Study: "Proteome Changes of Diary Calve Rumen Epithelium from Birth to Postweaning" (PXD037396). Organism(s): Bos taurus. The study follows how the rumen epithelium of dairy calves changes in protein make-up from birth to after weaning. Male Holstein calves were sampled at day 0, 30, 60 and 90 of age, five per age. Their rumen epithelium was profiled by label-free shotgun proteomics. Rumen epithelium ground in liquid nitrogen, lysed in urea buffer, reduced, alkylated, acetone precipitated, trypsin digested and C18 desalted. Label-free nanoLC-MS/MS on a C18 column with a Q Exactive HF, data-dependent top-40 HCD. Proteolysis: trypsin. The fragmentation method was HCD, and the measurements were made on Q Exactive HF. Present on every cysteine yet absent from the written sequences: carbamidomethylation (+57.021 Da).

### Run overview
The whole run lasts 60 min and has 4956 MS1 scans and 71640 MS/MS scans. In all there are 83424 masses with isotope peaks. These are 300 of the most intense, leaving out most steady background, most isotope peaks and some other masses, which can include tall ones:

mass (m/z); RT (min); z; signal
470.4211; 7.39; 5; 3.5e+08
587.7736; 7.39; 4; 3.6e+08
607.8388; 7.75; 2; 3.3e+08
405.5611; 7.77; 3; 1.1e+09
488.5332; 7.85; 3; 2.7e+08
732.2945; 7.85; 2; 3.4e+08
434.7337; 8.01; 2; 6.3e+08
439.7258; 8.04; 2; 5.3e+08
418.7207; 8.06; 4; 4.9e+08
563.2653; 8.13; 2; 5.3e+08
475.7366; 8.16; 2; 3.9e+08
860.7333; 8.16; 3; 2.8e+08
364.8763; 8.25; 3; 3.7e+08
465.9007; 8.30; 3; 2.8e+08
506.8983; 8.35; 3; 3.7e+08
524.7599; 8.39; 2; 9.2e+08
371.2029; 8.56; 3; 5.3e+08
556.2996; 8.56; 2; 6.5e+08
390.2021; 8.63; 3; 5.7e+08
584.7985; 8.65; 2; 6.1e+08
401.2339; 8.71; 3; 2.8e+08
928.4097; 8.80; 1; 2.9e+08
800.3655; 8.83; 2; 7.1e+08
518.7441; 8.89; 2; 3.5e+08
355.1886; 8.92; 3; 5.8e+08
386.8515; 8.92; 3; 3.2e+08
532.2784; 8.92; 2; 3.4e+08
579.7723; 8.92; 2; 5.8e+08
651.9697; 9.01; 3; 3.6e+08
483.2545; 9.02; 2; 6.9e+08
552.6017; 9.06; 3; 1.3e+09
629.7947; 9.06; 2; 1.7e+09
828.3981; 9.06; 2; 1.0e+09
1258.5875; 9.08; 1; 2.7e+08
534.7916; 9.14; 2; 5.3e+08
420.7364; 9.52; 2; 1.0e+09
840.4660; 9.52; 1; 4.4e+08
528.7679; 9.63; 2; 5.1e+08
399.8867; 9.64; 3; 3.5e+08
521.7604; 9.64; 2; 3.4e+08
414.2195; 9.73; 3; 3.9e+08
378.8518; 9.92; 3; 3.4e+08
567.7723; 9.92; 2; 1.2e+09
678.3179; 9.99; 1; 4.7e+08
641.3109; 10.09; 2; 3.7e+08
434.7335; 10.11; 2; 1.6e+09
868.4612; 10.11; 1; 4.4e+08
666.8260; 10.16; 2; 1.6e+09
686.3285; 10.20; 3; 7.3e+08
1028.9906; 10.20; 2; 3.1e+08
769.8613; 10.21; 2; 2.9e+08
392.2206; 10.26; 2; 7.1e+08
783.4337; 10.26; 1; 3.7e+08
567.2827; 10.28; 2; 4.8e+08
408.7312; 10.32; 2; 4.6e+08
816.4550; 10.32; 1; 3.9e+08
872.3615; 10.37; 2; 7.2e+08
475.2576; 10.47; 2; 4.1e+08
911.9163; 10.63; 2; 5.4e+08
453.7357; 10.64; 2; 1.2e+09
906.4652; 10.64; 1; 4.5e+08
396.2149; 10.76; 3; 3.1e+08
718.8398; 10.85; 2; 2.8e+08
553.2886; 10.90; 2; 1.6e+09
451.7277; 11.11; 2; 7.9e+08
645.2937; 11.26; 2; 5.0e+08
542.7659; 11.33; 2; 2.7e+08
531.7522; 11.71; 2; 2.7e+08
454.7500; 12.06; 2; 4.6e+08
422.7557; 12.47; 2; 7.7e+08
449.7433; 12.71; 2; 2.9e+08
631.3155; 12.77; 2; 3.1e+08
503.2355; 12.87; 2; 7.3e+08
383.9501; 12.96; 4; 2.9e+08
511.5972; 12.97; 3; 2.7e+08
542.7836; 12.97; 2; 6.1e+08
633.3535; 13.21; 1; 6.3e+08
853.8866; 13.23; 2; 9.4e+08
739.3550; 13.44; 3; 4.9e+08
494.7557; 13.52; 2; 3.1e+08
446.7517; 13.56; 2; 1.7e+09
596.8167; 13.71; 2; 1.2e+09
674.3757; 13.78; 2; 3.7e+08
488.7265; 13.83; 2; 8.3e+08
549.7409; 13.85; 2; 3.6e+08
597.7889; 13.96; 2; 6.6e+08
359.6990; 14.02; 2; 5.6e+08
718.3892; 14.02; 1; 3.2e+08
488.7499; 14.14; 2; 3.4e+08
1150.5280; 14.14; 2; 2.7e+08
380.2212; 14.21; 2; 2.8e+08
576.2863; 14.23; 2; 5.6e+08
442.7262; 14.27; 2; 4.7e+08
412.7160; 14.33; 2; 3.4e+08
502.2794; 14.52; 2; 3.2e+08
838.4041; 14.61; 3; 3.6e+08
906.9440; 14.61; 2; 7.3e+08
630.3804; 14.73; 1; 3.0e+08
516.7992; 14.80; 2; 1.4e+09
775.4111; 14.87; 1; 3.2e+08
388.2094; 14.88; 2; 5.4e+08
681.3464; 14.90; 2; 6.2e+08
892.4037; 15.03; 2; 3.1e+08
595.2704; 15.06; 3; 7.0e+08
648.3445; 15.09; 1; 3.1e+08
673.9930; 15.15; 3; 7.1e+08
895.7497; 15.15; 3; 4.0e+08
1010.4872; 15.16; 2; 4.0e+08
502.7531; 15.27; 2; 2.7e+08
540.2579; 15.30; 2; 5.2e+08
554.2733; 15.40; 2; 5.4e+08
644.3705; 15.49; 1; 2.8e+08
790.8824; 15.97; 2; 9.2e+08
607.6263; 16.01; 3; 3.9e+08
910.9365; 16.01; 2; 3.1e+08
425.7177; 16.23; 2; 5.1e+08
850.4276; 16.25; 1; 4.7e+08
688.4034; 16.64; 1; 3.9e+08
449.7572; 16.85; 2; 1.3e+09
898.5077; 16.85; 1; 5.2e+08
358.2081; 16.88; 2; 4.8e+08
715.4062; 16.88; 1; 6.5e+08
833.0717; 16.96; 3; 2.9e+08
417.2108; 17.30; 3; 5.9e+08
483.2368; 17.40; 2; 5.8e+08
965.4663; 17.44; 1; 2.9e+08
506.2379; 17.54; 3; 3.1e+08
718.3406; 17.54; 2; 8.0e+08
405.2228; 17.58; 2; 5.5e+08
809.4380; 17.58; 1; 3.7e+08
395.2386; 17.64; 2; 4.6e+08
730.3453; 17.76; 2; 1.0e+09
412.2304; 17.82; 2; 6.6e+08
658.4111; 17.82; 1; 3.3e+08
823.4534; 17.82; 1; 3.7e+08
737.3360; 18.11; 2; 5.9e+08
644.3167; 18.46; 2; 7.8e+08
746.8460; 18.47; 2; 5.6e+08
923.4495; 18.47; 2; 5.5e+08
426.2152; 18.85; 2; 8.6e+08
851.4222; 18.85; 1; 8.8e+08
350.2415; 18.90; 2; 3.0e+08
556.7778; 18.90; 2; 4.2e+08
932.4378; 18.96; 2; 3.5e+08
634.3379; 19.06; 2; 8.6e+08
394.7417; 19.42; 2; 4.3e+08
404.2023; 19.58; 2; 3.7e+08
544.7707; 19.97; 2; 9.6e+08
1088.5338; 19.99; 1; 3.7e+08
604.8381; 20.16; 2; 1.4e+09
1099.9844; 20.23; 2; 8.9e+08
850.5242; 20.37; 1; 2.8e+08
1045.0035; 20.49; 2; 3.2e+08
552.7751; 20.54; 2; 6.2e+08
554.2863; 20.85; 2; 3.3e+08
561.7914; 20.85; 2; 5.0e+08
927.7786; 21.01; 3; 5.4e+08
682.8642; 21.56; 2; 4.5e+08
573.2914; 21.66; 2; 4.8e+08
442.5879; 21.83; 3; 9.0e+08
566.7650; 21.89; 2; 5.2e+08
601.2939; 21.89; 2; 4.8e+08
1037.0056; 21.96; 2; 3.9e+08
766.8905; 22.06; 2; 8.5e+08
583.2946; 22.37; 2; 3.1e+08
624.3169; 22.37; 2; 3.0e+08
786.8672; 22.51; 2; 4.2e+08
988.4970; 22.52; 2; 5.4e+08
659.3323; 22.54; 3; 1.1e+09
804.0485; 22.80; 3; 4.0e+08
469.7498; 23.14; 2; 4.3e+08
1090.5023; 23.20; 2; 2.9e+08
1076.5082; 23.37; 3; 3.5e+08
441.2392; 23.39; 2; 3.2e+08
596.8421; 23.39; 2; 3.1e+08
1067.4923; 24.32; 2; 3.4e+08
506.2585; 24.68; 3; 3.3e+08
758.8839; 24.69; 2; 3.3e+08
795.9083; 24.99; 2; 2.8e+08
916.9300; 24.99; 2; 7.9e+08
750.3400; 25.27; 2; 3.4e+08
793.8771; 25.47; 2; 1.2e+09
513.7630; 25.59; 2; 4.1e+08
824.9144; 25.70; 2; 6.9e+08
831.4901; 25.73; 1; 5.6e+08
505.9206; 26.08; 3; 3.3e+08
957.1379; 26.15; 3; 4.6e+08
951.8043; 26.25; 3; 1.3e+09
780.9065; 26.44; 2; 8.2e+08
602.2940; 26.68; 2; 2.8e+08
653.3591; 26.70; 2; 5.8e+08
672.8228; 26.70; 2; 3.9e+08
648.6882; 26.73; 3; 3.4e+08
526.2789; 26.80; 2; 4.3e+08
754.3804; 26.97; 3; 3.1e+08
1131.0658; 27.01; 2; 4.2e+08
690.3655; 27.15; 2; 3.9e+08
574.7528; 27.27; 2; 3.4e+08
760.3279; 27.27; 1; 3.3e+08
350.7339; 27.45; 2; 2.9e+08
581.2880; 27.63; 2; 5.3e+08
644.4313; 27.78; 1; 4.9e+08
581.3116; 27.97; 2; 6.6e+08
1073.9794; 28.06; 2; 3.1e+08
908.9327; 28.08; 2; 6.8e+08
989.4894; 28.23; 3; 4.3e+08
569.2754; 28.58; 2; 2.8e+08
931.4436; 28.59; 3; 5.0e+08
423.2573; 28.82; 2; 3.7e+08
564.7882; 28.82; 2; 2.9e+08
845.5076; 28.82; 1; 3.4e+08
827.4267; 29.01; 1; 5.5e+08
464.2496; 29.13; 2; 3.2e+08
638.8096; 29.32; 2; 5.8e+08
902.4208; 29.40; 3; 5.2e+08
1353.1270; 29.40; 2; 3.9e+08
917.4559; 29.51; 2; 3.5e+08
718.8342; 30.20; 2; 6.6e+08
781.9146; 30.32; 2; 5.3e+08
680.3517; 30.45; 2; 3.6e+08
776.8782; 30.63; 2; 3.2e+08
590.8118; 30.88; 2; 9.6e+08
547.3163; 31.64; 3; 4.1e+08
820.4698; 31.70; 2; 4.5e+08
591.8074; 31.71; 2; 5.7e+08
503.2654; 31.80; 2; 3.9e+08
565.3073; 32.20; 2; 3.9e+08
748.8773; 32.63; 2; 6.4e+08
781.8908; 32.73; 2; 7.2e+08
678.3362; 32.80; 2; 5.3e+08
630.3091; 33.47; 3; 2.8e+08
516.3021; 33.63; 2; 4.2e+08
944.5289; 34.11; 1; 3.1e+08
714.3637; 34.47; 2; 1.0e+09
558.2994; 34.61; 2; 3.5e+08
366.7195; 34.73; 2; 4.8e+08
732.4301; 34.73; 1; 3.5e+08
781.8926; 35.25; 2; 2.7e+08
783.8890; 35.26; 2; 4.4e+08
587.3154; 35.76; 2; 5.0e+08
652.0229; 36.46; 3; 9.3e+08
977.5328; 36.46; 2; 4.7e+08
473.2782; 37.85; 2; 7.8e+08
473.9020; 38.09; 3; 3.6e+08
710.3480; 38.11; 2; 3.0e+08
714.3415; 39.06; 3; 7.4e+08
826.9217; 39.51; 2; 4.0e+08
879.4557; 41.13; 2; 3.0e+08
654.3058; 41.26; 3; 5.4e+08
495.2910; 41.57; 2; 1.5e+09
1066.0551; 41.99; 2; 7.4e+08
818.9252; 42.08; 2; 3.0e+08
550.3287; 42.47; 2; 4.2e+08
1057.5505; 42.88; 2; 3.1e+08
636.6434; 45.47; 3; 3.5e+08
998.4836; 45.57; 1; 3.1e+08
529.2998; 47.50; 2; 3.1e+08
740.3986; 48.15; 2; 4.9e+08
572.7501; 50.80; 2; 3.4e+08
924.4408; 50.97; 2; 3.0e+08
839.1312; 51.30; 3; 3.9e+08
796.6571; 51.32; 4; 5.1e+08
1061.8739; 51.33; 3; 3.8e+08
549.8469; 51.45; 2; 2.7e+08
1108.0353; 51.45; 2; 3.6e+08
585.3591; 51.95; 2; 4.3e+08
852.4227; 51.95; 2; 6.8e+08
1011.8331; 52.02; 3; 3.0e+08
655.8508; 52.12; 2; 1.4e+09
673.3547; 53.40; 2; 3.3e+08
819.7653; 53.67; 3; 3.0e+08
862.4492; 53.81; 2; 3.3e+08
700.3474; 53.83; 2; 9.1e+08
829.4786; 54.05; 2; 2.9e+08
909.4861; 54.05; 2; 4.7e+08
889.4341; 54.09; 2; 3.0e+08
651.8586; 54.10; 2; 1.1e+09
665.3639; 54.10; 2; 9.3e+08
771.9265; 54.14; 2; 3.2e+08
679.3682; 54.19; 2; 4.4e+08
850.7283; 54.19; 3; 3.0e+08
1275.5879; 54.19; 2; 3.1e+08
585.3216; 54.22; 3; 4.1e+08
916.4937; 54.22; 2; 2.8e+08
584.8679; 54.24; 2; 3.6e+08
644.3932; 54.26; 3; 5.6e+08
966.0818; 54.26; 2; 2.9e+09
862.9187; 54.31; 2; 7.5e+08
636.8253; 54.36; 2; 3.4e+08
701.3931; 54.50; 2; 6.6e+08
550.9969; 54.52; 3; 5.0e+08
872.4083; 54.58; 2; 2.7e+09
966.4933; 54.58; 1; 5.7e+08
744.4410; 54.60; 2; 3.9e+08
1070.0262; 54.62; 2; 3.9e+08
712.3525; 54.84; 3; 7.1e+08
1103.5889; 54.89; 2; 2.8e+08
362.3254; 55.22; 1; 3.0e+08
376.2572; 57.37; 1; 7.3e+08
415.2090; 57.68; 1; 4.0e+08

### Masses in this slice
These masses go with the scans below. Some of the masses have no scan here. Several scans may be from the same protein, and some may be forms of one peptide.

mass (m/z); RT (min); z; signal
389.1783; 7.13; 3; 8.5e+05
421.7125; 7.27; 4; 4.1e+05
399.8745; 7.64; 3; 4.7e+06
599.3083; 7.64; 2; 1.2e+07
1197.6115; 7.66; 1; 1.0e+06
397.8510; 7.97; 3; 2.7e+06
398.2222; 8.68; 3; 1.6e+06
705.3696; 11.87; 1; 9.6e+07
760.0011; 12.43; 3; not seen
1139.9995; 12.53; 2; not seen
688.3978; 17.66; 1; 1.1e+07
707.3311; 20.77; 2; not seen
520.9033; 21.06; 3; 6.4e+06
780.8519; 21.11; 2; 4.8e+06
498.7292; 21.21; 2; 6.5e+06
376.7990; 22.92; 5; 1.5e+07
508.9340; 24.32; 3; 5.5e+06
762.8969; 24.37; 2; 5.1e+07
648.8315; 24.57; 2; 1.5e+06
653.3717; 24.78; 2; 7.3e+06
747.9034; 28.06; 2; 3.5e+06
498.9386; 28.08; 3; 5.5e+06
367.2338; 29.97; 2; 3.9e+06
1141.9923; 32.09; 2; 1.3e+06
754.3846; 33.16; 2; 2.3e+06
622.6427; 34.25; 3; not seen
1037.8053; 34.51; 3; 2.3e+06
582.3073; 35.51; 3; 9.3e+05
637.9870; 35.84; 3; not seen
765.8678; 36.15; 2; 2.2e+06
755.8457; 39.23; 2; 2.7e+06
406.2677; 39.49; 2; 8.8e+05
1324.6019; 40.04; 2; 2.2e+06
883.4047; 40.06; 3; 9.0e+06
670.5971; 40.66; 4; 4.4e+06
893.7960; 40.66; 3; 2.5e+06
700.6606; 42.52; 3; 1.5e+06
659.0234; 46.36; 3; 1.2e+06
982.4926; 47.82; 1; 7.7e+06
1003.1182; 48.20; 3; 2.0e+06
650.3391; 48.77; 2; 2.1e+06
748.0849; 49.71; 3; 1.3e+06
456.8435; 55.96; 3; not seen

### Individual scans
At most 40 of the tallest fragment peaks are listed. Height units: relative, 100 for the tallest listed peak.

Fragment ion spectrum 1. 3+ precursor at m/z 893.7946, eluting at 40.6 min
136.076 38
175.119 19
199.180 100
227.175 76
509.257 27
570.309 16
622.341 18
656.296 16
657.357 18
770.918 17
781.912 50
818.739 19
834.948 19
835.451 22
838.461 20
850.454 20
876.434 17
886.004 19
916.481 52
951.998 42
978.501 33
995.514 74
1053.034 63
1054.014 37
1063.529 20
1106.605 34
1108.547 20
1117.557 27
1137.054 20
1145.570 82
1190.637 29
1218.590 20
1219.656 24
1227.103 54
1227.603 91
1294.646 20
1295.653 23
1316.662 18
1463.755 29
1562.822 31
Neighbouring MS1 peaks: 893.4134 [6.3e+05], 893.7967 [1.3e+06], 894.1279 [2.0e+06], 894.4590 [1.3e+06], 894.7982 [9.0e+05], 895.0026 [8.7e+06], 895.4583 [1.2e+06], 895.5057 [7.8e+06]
Peptide candidates:
1. LLYGQDSAYQNIAHYRPISNISR (confidence 90%)
Marked peaks: 199.180 -> a2, 1227.603 -> y21(2+) M+1, 1145.570 -> y20(2+), 227.175 -> b2, 995.514 -> y17(2+), 1053.034 -> y18(2+), 1227.103 -> y21(2+), 916.481 -> y15(2+), 951.998 -> y16(2+), 136.076 -> immonium Y, 835.451 -> y14(2+) M+1, 1218.590 -> y21-17(2+), 1137.054 -> y20-17(2+), 1108.547 -> y19-17(2+), 175.119 -> y1, 834.948 -> y14(2+), 657.357 -> y11(2+), 770.918 -> y13(2+)

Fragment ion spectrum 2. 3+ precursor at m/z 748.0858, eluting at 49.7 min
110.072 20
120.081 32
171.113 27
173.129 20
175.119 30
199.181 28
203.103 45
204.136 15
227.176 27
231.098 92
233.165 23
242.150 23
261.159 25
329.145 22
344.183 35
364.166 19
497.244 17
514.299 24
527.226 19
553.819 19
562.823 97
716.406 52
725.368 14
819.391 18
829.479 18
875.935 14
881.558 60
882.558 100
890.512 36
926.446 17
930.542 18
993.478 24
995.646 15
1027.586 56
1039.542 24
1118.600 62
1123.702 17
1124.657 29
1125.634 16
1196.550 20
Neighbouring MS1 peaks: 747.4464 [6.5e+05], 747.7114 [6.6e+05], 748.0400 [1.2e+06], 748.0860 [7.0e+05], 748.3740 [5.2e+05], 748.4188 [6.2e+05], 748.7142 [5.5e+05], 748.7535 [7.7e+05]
Peptide candidates:
1. LLIQVGHEPMPPTIGTNVLGR (confidence 90%)
Marked peaks: 562.823 -> y11(2+), 1118.600 -> b10, 1027.586 -> y10, 716.406 -> y7, 890.512 -> b8, 175.119 -> y1, 1124.657 -> y11, 199.181 -> a2, 171.113 -> internal IG, 227.176 -> b2, 514.299 -> y10(2+), 242.150 -> internal IQ, 110.072 -> immonium H, 553.819 -> y11-18(2+), 829.479 -> y8, 930.542 -> y9

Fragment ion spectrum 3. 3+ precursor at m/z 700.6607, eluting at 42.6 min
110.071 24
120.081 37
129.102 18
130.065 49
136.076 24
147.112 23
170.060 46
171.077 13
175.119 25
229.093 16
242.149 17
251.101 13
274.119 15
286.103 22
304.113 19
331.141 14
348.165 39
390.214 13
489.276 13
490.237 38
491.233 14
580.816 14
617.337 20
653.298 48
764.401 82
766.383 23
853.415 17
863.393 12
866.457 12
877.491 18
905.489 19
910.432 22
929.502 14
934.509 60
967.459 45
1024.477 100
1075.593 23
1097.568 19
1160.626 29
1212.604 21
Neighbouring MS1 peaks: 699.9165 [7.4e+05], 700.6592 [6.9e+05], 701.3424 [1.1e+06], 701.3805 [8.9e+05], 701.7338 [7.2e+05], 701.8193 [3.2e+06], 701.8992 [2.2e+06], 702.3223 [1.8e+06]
Peptide candidates:
1. NTAGINCETCIDGFFRPK (confidence 60%)
Marked peaks: 120.081 -> immonium F, 147.112 -> y1, 129.102 -> y1-18, 866.457 -> y7
Probable second peptide in the scan: STDYGIFQINSR/2 at m/z 700.84, with 175.119 -> y1, 304.113 -> b3, 489.276 -> y4, 617.337 -> y5, 764.401 -> y6, 877.491 -> y7, 934.509 -> y8, 1097.568 -> y9, 1212.604 -> y10

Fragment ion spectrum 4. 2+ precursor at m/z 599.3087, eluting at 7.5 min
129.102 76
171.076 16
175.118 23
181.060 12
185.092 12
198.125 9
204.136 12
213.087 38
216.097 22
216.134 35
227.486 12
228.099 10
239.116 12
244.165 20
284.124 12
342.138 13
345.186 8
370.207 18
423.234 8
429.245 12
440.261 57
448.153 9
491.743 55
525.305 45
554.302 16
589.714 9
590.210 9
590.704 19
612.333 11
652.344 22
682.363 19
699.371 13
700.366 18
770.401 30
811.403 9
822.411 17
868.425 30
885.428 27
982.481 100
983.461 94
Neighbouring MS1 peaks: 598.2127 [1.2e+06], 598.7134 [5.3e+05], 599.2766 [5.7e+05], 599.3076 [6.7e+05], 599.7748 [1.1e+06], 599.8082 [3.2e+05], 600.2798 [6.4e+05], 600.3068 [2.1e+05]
Peptide candidates:
1. SKPDASSPPSPK (confidence 99%)
Marked peaks: 982.481 -> y10, 129.102 -> y1-18, 491.743 -> y10(2+), 525.305 -> y5, 216.134 -> b2, 770.401 -> y8, 885.428 -> y9, 244.165 -> y2, 699.371 -> y7, 284.124 -> internal PDA, 612.333 -> y6, 198.125 -> b2-18

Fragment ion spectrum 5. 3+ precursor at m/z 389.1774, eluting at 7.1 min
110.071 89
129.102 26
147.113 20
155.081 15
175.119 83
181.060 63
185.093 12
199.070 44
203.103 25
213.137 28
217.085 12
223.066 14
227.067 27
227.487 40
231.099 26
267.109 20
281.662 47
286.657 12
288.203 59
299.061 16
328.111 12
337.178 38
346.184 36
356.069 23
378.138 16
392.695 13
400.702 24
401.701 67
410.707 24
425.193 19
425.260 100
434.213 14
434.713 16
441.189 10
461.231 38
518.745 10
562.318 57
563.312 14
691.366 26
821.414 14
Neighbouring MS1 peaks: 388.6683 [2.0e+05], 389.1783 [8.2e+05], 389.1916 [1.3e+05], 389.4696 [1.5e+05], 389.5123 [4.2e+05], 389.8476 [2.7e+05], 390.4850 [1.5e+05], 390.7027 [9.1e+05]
Peptide candidates:
1. EDTEEHHLR (confidence 99%)
Marked peaks: 425.260 -> y3, 110.071 -> immonium H, 175.119 -> y1, 401.701 -> y6-18(2+), 288.203 -> y2, 562.318 -> y4, 281.662 -> y4(2+), 337.178 -> y5-18(2+), 461.231 -> y7(2+), 346.184 -> y5(2+), 213.137 -> y3(2+), 227.067 -> b2-18, 691.366 -> y5, 231.099 -> internal TE, 203.103 -> internal TE-28, 410.707 -> y6(2+), 267.109 -> internal EH, 217.085 -> a2, 328.111 -> b3-18, 518.745 -> y8(2+)

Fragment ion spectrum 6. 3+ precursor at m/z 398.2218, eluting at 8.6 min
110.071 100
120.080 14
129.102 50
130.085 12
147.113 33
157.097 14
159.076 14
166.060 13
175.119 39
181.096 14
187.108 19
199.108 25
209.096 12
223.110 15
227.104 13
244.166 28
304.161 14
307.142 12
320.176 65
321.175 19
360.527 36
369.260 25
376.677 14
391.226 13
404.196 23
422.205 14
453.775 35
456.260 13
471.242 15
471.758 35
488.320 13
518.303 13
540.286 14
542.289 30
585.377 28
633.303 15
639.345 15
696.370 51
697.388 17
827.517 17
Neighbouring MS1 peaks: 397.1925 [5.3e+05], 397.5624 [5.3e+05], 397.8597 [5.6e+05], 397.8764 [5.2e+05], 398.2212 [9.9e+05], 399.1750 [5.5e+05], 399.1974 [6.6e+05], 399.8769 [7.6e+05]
Peptide candidates: unknown

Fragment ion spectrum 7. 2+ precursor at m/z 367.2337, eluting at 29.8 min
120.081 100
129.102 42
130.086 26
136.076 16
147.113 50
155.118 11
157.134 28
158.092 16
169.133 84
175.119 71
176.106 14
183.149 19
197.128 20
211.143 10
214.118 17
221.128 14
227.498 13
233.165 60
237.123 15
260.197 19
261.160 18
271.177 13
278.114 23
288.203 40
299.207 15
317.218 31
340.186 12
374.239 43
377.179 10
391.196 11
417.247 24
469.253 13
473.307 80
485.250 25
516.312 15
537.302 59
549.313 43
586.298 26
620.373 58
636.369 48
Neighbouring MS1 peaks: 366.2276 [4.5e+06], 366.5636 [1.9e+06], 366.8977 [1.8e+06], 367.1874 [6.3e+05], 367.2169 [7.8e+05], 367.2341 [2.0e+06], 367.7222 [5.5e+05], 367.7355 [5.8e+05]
Peptide candidates:
1. LFVGGIK (confidence 45%)
2. IFVGGIK (confidence 45%)
3. LFVGGLK (confidence 10%)
Marked peaks (first sequence): 120.081 -> immonium F, 473.307 -> y5, 233.165 -> a2, 620.373 -> y6, 147.113 -> y1, 374.239 -> y4, 129.102 -> y1-18, 317.218 -> y3, 130.086 -> y1-17, 417.247 -> b4, 260.197 -> y2, 261.160 -> b2, 214.118 -> internal VGG, 299.207 -> y3-18

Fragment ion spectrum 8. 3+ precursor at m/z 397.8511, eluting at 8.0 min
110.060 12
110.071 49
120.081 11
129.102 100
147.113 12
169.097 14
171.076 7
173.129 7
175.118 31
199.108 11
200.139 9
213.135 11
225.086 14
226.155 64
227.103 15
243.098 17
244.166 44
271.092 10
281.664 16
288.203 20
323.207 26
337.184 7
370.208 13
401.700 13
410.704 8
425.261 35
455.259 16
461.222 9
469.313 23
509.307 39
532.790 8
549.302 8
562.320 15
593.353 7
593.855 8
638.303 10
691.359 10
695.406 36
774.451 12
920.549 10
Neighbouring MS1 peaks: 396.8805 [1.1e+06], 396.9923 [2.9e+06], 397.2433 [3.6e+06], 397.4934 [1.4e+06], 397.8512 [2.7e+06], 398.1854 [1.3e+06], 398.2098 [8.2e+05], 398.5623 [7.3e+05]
Against scan 5, this peptide measures about 26.02 Da heavier. The peaks in common include that scan's y1, y2, y3, y3(2+), y4, y4(2+), y5 and y6(2+).
Peptide candidates:
1. [Delta:H(2)C(2)]-EDTEEHHLR (confidence 70%)
Marked peaks: 110.071 -> immonium H, 425.261 -> y3, 175.118 -> y1, 288.203 -> y2, 243.098 -> a2, 281.664 -> y4(2+), 562.320 -> y4, 401.700 -> y6-18(2+), 213.135 -> y3(2+), 271.092 -> b2, 691.359 -> y5, 410.704 -> y6(2+), 337.184 -> y5-18(2+)

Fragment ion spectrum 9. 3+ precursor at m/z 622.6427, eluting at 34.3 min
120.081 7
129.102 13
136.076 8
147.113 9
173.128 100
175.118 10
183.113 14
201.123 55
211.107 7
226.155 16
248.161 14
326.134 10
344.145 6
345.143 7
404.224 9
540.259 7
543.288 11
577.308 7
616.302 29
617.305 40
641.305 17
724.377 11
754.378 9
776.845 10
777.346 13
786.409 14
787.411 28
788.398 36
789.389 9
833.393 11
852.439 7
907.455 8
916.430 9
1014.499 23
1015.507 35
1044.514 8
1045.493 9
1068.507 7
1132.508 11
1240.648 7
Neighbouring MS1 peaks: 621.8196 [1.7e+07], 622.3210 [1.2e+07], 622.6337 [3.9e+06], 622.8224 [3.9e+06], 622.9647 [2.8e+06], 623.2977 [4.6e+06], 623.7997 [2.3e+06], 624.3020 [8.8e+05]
Peptide candidates: no peptide assigned

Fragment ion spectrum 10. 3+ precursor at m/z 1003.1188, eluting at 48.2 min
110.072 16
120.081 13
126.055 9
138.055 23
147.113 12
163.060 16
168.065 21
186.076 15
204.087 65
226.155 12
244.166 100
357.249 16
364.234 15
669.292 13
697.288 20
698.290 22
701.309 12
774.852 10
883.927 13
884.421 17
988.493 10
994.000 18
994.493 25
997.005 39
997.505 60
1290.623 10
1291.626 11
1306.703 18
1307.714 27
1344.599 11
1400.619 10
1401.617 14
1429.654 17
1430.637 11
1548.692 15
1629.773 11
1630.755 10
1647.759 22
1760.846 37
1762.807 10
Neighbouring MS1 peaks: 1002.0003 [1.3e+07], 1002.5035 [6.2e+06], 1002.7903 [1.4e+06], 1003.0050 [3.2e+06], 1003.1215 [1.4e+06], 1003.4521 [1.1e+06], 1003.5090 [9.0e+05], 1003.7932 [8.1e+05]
Peptide candidates: not identified

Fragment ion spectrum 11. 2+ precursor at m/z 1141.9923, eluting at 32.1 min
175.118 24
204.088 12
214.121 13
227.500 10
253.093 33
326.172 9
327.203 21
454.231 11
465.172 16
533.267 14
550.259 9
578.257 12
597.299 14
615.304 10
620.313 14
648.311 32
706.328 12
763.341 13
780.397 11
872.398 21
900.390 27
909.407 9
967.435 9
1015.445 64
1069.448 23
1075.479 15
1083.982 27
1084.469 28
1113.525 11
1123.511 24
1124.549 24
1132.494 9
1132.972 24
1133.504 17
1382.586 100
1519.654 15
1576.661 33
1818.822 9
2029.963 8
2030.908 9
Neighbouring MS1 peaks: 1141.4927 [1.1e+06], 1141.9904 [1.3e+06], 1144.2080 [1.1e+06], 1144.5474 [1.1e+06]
Peptide candidates:
1. DHPDLQGHPTDEMFESVGDR isolated at M+1 (confidence 99%)
Marked peaks: 1382.586 -> y12, 1015.445 -> y18(2+), 253.093 -> b2, 1576.661 -> y14, 648.311 -> internal PDLQGH, 900.390 -> b8, 1083.982 -> y19(2+), 175.118 -> y1, 1132.972 -> p-17(2+), 1069.448 -> y9, 872.398 -> a8, 465.172 -> b4, 1519.654 -> y13, 1075.479 -> y19-17(2+), 533.267 -> y5, 763.341 -> b7, 578.257 -> b5, 706.328 -> b6, 454.231 -> internal PDLQ, 1132.494 -> p-18(2+), 326.172 -> internal PDL, 909.407 -> y16(2+), 550.259 -> a5

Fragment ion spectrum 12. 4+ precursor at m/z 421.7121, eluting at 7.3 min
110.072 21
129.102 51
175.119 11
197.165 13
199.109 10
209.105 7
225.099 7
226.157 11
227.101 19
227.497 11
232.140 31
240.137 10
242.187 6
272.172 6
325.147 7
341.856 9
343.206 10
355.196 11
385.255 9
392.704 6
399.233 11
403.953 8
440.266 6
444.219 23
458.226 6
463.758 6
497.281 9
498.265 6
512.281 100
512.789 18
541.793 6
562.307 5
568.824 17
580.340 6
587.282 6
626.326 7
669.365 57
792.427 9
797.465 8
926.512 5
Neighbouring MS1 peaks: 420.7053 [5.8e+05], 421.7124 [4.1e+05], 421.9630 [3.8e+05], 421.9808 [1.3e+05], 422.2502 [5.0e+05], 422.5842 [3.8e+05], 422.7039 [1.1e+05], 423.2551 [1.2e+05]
Peptide candidates:
1. AHSHEEASRPAAPPAR (confidence 90%)
Marked peaks: 110.072 -> immonium H, 175.119 -> y1, 343.206 -> y3, 497.281 -> y10(2+), 403.953 -> y15(4+), 626.326 -> y12(2+), 209.105 -> b2, 440.266 -> y4, 587.282 -> b11(2+)

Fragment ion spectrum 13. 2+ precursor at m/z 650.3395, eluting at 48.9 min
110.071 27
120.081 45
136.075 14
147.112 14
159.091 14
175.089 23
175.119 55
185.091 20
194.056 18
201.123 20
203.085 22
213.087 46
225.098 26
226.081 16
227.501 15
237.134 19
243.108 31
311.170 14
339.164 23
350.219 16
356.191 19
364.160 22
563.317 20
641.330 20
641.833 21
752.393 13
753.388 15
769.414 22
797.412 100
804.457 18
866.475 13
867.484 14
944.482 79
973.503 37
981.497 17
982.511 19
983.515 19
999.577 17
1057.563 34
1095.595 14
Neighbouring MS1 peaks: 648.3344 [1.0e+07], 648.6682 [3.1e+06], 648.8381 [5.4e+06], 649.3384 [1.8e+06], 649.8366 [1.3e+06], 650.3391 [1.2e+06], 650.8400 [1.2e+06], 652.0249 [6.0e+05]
Peptide candidates:
1. QNLFFSSLTSR (confidence 99%)
Marked peaks: 797.412 -> y7, 944.482 -> y8, 175.119 -> y1, 120.081 -> immonium F, 1057.563 -> y9, 243.108 -> b2, 225.098 -> b2-18, 339.164 -> b3-17, 641.833 -> p-18(2+) M+1, 563.317 -> y5, 201.123 -> internal SL, 641.330 -> p-18(2+), 356.191 -> b3, 226.081 -> b2-17

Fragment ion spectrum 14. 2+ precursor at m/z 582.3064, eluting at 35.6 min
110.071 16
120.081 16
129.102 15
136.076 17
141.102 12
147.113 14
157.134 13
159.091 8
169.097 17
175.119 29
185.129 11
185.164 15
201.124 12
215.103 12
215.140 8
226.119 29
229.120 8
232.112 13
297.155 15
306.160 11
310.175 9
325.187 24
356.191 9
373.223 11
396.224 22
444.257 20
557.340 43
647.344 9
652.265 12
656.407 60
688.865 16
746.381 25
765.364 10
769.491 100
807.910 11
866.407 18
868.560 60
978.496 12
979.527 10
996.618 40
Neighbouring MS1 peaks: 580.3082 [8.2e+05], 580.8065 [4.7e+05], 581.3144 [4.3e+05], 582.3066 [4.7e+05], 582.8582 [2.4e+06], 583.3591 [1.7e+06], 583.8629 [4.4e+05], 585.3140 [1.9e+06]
Peptide candidates:
1. ALITLSSGDMR (confidence 90%)
Marked peaks: 175.119 -> y1, 866.407 -> y8, 157.134 -> a2, 652.265 -> y6, 306.160 -> y2, 185.129 -> b2, 765.364 -> y7
Probable second peptide in the scan: APQVLVLAPTR/2 at m/z 582.86, with 169.097 -> b2, 297.155 -> b3, 373.223 -> y3, 396.224 -> b4, 444.257 -> y4, 557.340 -> y5, 656.407 -> y6, 769.491 -> y7, 868.560 -> y8, 996.618 -> y9

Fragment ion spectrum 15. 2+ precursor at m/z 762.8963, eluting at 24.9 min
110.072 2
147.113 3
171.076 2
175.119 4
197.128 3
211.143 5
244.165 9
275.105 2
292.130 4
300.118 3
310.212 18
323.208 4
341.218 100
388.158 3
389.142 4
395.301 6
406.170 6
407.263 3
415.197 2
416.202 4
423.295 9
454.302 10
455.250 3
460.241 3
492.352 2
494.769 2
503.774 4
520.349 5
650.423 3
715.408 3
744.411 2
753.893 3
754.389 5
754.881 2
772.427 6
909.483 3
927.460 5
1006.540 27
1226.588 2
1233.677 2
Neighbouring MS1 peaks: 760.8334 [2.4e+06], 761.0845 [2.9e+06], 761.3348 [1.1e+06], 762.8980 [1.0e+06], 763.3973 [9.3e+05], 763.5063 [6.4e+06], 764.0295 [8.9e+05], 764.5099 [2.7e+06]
Peptide candidates:
1. QYNIPHGPVVGSTR (confidence 99%)
Marked peaks: 1006.540 -> y10, 406.170 -> b3, 772.427 -> y8, 754.389 -> p-17(2+), 175.119 -> y1, 292.130 -> b2, 389.142 -> b3-17, 503.774 -> y10(2+), 753.893 -> p-18(2+), 909.483 -> y9, 715.408 -> y7, 388.158 -> b3-18, 455.250 -> y9(2+), 494.769 -> y10-18(2+), 1233.677 -> y12, 275.105 -> b2-17, 110.072 -> immonium H

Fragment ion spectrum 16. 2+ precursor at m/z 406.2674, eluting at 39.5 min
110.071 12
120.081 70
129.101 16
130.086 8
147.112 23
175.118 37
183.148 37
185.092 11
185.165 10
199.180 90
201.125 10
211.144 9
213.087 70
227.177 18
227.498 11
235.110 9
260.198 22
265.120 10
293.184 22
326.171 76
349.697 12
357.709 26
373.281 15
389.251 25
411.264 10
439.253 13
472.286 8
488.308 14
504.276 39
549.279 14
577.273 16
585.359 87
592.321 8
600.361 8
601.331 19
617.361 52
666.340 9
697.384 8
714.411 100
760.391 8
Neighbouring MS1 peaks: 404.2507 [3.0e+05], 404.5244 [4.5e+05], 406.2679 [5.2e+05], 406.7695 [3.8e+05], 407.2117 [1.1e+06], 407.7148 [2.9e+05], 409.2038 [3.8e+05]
Peptide candidates:
1. ILPDILK (confidence 85%)
Marked peaks: 199.180 -> a2, 585.359 -> y5, 326.171 -> internal LPD, 147.112 -> y1, 260.198 -> y2, 293.184 -> y5(2+), 227.177 -> b2, 129.101 -> y1-18, 373.281 -> y3, 488.308 -> y4, 439.253 -> b4, 130.086 -> y1-17

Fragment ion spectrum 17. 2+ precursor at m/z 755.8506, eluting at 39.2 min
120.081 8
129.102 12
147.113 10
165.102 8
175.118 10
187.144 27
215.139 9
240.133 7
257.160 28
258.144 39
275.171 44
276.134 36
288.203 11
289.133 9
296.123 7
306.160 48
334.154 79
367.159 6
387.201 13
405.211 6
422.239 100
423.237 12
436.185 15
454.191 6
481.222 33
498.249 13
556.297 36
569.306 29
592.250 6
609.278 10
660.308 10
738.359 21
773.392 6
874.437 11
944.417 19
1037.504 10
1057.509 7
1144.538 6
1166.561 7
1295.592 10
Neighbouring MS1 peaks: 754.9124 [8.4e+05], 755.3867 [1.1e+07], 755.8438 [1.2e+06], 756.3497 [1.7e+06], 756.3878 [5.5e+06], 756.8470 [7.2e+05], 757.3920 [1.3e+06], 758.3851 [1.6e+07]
Peptide candidates:
1. [Gln->pyro-Glu]-QPSASLSDADPFHR (confidence 90%)
Marked peaks: 556.297 -> y4, 944.417 -> y8, 436.185 -> b5-18, 175.118 -> y1, 120.081 -> immonium F, 296.123 -> b3, 1057.509 -> y9, 454.191 -> b5, 367.159 -> b4, 1144.538 -> y10

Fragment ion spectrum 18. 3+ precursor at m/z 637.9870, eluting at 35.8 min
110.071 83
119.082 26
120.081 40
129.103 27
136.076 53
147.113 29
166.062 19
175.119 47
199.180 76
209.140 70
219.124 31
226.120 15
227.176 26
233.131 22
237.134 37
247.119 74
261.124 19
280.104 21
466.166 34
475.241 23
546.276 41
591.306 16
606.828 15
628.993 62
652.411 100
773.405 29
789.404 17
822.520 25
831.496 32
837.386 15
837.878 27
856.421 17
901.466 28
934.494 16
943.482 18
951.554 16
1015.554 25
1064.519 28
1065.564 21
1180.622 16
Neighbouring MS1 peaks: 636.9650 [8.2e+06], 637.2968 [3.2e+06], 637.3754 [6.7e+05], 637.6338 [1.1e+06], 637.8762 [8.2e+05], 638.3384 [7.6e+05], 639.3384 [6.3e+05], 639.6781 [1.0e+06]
Peptide candidates:
1. LLYGQDSAYQNIAHYR (confidence 90%)
Marked peaks: 110.071 -> immonium H, 199.180 -> a2, 136.076 -> immonium Y, 175.119 -> y1, 546.276 -> y4, 773.405 -> y6, 901.466 -> y7, 1064.519 -> y8, 227.176 -> b2, 475.241 -> y3

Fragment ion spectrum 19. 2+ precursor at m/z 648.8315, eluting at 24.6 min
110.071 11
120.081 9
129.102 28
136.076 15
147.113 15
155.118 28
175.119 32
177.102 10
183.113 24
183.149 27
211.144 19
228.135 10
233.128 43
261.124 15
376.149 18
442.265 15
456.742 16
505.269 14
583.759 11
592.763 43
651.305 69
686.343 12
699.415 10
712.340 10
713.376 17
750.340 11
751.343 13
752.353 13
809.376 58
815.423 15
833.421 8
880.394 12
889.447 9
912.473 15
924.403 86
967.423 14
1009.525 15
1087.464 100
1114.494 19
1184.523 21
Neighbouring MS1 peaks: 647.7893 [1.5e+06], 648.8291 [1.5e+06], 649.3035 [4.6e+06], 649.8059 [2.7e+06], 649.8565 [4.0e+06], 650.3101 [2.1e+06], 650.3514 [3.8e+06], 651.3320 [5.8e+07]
Peptide candidates:
1. AGASPPPVSELDR isolated at M+1 (confidence 75%)
Marked peaks: 175.119 -> y1, 456.742 -> y8(2+), 912.473 -> y8, 1009.525 -> y9, 815.423 -> y7, 505.269 -> y9(2+)

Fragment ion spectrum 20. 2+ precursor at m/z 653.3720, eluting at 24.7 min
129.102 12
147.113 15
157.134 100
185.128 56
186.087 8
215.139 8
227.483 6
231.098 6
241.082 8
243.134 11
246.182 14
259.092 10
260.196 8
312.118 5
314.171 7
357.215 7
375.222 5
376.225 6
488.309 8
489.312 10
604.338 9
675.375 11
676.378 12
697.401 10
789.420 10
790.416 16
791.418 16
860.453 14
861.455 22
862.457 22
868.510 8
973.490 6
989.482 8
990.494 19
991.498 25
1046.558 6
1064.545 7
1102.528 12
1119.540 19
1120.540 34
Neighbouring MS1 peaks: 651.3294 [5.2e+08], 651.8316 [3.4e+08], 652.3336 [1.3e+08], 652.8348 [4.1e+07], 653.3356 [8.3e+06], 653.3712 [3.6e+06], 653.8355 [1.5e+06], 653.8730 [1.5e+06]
Peptide candidates:
1. KIDKEFDAVLK (confidence 90%)
Marked peaks: 147.113 -> y1, 129.102 -> y1-18, 675.375 -> y6-17, 260.196 -> y2, 1064.545 -> y9, 357.215 -> b3, 1046.558 -> b9

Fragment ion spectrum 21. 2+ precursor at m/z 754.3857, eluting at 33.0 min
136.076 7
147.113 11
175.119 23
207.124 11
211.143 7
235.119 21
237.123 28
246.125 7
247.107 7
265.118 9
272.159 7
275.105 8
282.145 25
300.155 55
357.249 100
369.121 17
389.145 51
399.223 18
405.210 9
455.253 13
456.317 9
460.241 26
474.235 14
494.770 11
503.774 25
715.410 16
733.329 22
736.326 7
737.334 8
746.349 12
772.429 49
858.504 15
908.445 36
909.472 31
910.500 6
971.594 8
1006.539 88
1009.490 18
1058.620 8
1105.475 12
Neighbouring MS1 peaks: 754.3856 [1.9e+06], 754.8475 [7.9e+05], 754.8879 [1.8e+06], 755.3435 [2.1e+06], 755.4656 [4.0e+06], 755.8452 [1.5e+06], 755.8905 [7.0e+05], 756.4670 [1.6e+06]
Relative to scan 15, the neutral mass is about 17.02 Da lighter. Shared peaks include scan 15's y1, y7, y8, y9(2+), y10 and y10(2+). Moved by the same mass: scan 15's b2 to 275.105, b3 to 389.145.
Peptide candidates:
1. [Gln->pyro-Glu]-QYNIPHGPVVGSTR (confidence 99%)
Marked peaks: 1006.539 -> y10, 389.145 -> b3, 772.429 -> y8, 503.774 -> y10(2+), 175.119 -> y1, 715.410 -> y7, 455.253 -> y9(2+), 494.770 -> y10-18(2+), 275.105 -> b2, 136.076 -> immonium Y, 247.107 -> a2

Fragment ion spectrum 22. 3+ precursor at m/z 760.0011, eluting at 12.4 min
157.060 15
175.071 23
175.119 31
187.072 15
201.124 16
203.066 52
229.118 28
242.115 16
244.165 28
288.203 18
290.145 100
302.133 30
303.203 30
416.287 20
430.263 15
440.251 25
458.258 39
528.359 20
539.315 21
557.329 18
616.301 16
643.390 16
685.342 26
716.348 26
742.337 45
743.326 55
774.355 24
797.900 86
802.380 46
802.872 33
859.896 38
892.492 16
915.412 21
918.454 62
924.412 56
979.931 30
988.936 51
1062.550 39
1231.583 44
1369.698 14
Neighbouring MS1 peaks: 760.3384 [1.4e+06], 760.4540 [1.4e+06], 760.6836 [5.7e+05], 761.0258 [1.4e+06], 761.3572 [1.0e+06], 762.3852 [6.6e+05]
Peptide candidates:
1. SDVEEDGDTVSQEEDDRKPK (confidence 99%)
Marked peaks: 924.412 -> y16(2+), 203.066 -> b2, 988.936 -> y17(2+), 802.380 -> y14(2+), 1231.583 -> y10, 859.896 -> y15(2+), 979.931 -> y17-18(2+), 302.133 -> b3, 244.165 -> y2, 716.348 -> y12(2+), 175.071 -> a2, 915.412 -> y16-18(2+), 528.359 -> y4, 616.301 -> y10(2+), 643.390 -> y5

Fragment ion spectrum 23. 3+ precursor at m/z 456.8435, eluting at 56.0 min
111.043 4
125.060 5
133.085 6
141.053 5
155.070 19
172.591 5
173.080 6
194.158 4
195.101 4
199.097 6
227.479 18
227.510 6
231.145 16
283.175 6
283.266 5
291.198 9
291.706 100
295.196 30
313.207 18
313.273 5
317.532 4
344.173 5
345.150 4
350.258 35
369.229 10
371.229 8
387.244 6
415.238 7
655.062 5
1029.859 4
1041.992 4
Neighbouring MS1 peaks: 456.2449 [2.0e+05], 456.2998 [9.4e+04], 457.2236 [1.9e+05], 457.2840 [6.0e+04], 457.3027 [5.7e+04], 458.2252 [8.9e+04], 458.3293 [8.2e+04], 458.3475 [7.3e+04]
Peptide candidates: unassigned

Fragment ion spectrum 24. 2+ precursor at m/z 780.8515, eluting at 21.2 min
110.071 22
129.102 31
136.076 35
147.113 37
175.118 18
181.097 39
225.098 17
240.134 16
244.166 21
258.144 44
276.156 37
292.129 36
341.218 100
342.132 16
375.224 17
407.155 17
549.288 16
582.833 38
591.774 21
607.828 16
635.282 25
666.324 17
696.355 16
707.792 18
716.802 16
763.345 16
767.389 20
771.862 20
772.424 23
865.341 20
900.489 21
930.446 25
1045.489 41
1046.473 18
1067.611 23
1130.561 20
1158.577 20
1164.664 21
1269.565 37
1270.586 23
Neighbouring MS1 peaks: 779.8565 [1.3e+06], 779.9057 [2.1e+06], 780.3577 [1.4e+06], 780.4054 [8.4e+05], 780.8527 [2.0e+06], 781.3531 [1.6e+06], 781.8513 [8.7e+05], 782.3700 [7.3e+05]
Peptide candidates:
1. YQSHDYAFSSVEK (confidence 99%)
Marked peaks: 258.144 -> y2-18, 1045.489 -> y9, 147.113 -> y1, 276.156 -> y2, 1269.565 -> y11, 292.129 -> b2, 136.076 -> immonium Y, 129.102 -> y1-18, 635.282 -> y11(2+), 930.446 -> y8, 110.071 -> immonium H, 591.774 -> y10(2+), 865.341 -> b7, 771.862 -> p-18(2+), 767.389 -> y7, 707.792 -> b12(2+), 225.098 -> internal SH, 375.224 -> y3, 549.288 -> y5, 696.355 -> y6

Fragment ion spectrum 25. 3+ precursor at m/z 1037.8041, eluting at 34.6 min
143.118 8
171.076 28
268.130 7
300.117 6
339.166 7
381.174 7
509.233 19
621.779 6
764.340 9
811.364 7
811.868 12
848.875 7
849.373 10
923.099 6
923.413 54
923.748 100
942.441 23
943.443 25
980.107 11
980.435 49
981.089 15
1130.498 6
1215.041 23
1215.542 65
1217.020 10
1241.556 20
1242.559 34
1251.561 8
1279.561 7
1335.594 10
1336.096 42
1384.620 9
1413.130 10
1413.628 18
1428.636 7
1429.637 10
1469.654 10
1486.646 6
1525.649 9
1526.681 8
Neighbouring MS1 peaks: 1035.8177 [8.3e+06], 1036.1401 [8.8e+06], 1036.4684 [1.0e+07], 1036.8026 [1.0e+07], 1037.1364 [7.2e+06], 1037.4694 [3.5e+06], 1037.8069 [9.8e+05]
Peptide candidates:
1. SVEPTDPERSSPPM[Oxidation]LSADDAEYPREYR isolated at M+1 (confidence 20%)
2. EPGPGHEHFRDAPRPDHPPHDGHSPASR + a sodium ion in place of a proton (+21.982 Da) (site open) (confidence 15%)
Marked peaks (first sequence): 1241.556 -> y21(2+), 811.868 -> b15-17(2+), 1384.620 -> y11, 1526.681 -> b14, 811.364 -> b15-18(2+)

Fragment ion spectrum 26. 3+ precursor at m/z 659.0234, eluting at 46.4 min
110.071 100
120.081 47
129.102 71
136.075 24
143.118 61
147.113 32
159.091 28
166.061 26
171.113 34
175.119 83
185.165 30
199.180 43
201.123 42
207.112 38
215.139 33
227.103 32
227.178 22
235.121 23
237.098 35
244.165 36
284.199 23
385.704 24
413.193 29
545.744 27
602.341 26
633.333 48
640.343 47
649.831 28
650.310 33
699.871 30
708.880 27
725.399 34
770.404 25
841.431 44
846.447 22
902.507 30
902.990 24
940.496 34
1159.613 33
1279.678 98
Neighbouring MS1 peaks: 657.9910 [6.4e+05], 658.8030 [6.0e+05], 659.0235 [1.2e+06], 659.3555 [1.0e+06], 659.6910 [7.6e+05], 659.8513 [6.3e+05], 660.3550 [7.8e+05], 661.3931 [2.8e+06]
Peptide candidates:
1. GIIFQHPEIVAHMDLVR (confidence 99%)
Marked peaks: 110.071 -> immonium H, 1279.678 -> y11, 175.119 -> y1, 143.118 -> a2, 633.333 -> y5, 120.081 -> immonium F, 640.343 -> y11(2+), 841.431 -> y7, 199.180 -> internal II-28, 171.113 -> b2, 940.496 -> y8, 227.103 -> internal PE, 699.871 -> y12-18(2+), 413.193 -> internal FQH, 708.880 -> y12(2+), 770.404 -> y6, 385.704 -> y6(2+), 902.990 -> y15(2+), 235.121 -> internal HP, 284.199 -> b3, 227.178 -> internal II, 846.447 -> y14(2+)

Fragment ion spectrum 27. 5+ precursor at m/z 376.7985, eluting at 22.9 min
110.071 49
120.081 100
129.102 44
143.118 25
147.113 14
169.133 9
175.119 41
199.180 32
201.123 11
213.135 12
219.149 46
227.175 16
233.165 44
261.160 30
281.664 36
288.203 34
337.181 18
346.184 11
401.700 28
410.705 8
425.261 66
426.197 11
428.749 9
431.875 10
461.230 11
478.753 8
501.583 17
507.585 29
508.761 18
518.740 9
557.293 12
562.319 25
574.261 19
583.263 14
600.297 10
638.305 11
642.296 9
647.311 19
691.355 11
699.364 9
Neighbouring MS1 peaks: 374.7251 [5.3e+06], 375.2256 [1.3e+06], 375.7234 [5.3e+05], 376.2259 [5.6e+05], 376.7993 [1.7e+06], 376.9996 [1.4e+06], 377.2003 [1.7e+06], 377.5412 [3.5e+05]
Peptide candidates:
1. LFVGGIKEDTEEHHLR (confidence 50%)
2. IFVGGIKEDTEEHHLR (confidence 50%)
Marked peaks (first sequence): 120.081 -> immonium F, 425.261 -> y3, 110.071 -> immonium H, 233.165 -> a2, 175.119 -> y1, 281.664 -> y4(2+), 288.203 -> y2, 261.160 -> b2, 507.585 -> y13(3+), 401.700 -> y6-18(2+), 562.319 -> y4, 647.311 -> y10(2+), 574.261 -> y9-18(2+), 337.181 -> y5-18(2+), 583.263 -> y9(2+), 213.135 -> y3(2+), 461.230 -> y7(2+), 691.355 -> y5, 638.305 -> y10-18(2+), 346.184 -> y5(2+), 431.875 -> y10(3+), 518.740 -> y8(2+), 410.705 -> y6(2+)

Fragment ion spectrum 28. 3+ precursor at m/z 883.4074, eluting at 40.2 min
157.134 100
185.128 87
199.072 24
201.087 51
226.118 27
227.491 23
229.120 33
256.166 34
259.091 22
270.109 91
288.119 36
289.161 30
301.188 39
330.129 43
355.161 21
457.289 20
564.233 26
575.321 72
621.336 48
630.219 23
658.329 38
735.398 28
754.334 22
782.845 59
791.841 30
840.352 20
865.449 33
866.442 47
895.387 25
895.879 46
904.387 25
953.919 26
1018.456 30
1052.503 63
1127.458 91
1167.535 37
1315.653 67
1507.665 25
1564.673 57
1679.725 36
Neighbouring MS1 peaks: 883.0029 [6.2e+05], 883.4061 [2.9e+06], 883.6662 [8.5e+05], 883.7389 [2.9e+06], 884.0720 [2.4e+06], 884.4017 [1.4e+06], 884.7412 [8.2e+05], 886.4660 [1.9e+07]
Peptide candidates:
1. ALAEEVEVQDGPNEDGEMFMRPGK (confidence 99%)
Marked peaks: 157.134 -> a2, 270.109 -> internal DGP, 185.128 -> b2, 1052.503 -> y9, 782.845 -> y14(2+), 1564.673 -> y14, 201.087 -> internal AE, 866.442 -> y7, 895.879 -> y16-17(2+), 330.129 -> internal AEE, 301.188 -> y3, 1167.535 -> y10, 1679.725 -> y15, 256.166 -> b3, 229.120 -> internal EV, 1018.456 -> y18(2+), 735.398 -> y6, 953.919 -> y17(2+), 1507.665 -> y13, 895.387 -> y16-18(2+), 904.387 -> y16(2+), 754.334 -> y13(2+), 259.091 -> internal EE, 840.352 -> y15(2+), 457.289 -> y4

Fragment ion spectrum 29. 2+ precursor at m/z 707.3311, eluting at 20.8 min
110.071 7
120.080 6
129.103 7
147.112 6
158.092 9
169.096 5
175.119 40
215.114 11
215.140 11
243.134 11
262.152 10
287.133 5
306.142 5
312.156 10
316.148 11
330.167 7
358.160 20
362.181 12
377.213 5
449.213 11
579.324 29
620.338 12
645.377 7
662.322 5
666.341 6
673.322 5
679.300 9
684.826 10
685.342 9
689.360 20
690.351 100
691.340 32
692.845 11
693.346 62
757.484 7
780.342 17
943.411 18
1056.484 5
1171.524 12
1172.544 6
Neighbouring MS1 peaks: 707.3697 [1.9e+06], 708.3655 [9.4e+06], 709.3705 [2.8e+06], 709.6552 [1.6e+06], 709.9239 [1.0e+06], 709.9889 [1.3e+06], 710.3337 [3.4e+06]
Peptide candidates:
1. IEDLYTSSQDSR (confidence 99%)
Marked peaks: 175.119 -> y1, 358.160 -> b3, 943.411 -> y8, 780.342 -> y7, 1171.524 -> y10, 243.134 -> b2, 215.140 -> a2, 262.152 -> y2, 158.092 -> y1-17, 679.300 -> y6, 330.167 -> a3, 1056.484 -> y9

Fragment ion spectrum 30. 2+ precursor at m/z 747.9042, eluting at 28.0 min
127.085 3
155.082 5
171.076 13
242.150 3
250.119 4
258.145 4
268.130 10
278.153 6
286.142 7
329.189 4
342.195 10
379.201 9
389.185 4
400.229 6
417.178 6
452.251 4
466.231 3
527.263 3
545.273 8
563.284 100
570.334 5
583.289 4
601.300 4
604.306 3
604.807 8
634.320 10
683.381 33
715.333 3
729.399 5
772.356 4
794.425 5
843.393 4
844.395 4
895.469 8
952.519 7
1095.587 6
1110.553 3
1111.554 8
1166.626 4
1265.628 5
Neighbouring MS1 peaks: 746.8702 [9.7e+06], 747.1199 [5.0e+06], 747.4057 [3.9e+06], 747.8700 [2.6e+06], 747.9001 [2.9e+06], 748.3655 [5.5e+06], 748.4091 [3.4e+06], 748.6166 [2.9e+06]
Peptide candidates:
1. SGLAASLTGPHSIAGR (confidence 90%)
Marked peaks: 895.469 -> y9, 1095.587 -> y11, 794.425 -> y8, 1166.626 -> y12, 258.145 -> b3

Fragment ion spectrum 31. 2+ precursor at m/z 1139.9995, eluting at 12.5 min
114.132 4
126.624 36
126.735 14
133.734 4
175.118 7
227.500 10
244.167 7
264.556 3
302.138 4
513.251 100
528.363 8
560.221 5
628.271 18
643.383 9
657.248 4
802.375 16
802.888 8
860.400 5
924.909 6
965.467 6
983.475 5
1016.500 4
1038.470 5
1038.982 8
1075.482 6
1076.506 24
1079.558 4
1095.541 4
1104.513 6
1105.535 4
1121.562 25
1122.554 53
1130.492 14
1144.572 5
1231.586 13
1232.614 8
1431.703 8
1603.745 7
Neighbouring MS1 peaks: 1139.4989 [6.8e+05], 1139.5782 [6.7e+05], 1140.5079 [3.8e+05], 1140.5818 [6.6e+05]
Peptide candidates:
1. SDVEEDGDTVSQEEDDRKPK isolated at M+1 (confidence 99%)
Marked peaks: 802.375 -> y14(2+), 1130.492 -> p-18(2+), 1231.586 -> y10, 643.383 -> y5, 1431.703 -> y12, 528.363 -> y4, 244.167 -> y2, 1603.745 -> y14, 1038.470 -> y18(2+), 1144.572 -> y9, 560.221 -> b5, 1016.500 -> y8, 302.138 -> b3, 657.248 -> b6-18

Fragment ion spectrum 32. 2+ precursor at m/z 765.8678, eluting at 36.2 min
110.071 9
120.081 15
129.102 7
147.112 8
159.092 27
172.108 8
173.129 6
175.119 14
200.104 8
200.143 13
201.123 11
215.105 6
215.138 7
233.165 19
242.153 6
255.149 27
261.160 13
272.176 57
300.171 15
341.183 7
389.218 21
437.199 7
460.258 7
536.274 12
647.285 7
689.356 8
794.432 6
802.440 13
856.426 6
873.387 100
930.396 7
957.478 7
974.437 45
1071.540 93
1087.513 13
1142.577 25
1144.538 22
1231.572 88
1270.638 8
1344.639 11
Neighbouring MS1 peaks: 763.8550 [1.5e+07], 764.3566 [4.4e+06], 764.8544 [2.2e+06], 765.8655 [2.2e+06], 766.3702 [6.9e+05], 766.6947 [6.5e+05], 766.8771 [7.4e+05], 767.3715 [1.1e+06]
Peptide candidates:
1. WLSGLTPEQSCPR (confidence 99%)
Marked peaks: 873.387 -> y7, 1231.572 -> y11, 272.176 -> y2, 974.437 -> y8, 159.092 -> immonium W, 255.149 -> y2-17, 1144.538 -> y10, 300.171 -> b2, 175.119 -> y1, 1087.513 -> y9, 201.123 -> internal LS, 647.285 -> y5, 437.199 -> y7(2+), 215.138 -> internal LT, 173.129 -> internal LS-28

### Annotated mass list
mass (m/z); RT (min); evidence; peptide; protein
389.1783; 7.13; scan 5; EDTEEHHLR; HNRNPA1 (or a close relative)
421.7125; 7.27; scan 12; AHSHEEASRPAAPPAR; SIPA1
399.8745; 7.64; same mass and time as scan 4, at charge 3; SKPDASSPPSPK; CANX
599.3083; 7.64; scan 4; SKPDASSPPSPK; CANX
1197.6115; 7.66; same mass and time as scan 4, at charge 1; SKPDASSPPSPK; CANX
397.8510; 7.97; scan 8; [Delta:H(2)C(2)]-EDTEEHHLR (uncertain); HNRNPA1 (or a close relative), if the peptide is right
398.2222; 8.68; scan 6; no label; -
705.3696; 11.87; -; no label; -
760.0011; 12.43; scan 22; SDVEEDGDTVSQEEDDRKPK; CANX
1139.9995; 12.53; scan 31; SDVEEDGDTVSQEEDDRKPK isolated at M+1; CANX
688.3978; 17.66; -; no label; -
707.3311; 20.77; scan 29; IEDLYTSSQDSR; ABCB1
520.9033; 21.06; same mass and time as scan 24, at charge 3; YQSHDYAFSSVEK; PCYOX1
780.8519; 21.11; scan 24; YQSHDYAFSSVEK; PCYOX1
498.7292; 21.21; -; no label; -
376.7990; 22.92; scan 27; LFVGGIKEDTEEHHLR (I or L uncertain); HNRNPA1 (or a close relative)
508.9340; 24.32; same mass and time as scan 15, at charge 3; QYNIPHGPVVGSTR; EMD
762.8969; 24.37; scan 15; QYNIPHGPVVGSTR; EMD
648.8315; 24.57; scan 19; AGASPPPVSELDR isolated at M+1 (uncertain); -
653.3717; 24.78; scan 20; KIDKEFDAVLK; CMBL
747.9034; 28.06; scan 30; SGLAASLTGPHSIAGR; SOD3
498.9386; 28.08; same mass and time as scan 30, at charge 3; SGLAASLTGPHSIAGR; SOD3
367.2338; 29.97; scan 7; LFVGGIK (I or L uncertain); HNRNPA1 (or a close relative)
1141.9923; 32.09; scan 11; DHPDLQGHPTDEMFESVGDR isolated at M+1; LMAN1
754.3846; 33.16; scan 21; [Gln->pyro-Glu]-QYNIPHGPVVGSTR; EMD
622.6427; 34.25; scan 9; no label; -
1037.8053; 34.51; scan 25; SVEPTDPERSSPPM[Oxidation]LSADDAEYPREYR isolated at M+1 (only a guess); -
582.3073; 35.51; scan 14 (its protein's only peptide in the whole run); ALITLSSGDMR; RFC5 (rests on one peptide)
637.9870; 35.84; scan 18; LLYGQDSAYQNIAHYR; EMD
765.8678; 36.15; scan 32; WLSGLTPEQSCPR; TAPBP
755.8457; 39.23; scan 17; [Gln->pyro-Glu]-QPSASLSDADPFHR; EMD
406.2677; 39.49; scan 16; ILPDILK; CBS
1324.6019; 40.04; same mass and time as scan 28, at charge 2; ALAEEVEVQDGPNEDGEMFMRPGK; CYC1
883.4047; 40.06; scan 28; ALAEEVEVQDGPNEDGEMFMRPGK; CYC1
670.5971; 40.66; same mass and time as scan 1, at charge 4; LLYGQDSAYQNIAHYRPISNISR; EMD
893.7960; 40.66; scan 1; LLYGQDSAYQNIAHYRPISNISR; EMD
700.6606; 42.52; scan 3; NTAGINCETCIDGFFRPK (uncertain); LAMA2, if the peptide is right
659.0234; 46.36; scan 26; GIIFQHPEIVAHMDLVR; LAMA2
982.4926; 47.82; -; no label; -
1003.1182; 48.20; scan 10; no label; -
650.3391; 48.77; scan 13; QNLFFSSLTSR; TIMM50
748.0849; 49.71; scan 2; LLIQVGHEPMPPTIGTNVLGR; MTCH1
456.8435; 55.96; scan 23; no label; -

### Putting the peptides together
- Scans 1, 15, 17, 18 and 21: 4 peptides of EMD protein (EMD, Q3SX08). These scans cover residues 18-31, 120-133 and 153-175 of its 261 residues.
- Scans 4, 22 and 31: 2 peptides of Calnexin (CANX, A7Z066). These scans cover residues 47-58 and 555-574 of its 593 residues.
- Scans 5, 7 and 27: 3 peptides of Heterogeneous nuclear ribonucleoprotein A1 (HNRNPA1, P09867). These scans cover residues 107-122 of its 320 residues. Each could also come from a close relative. Scan 8 may belong here too.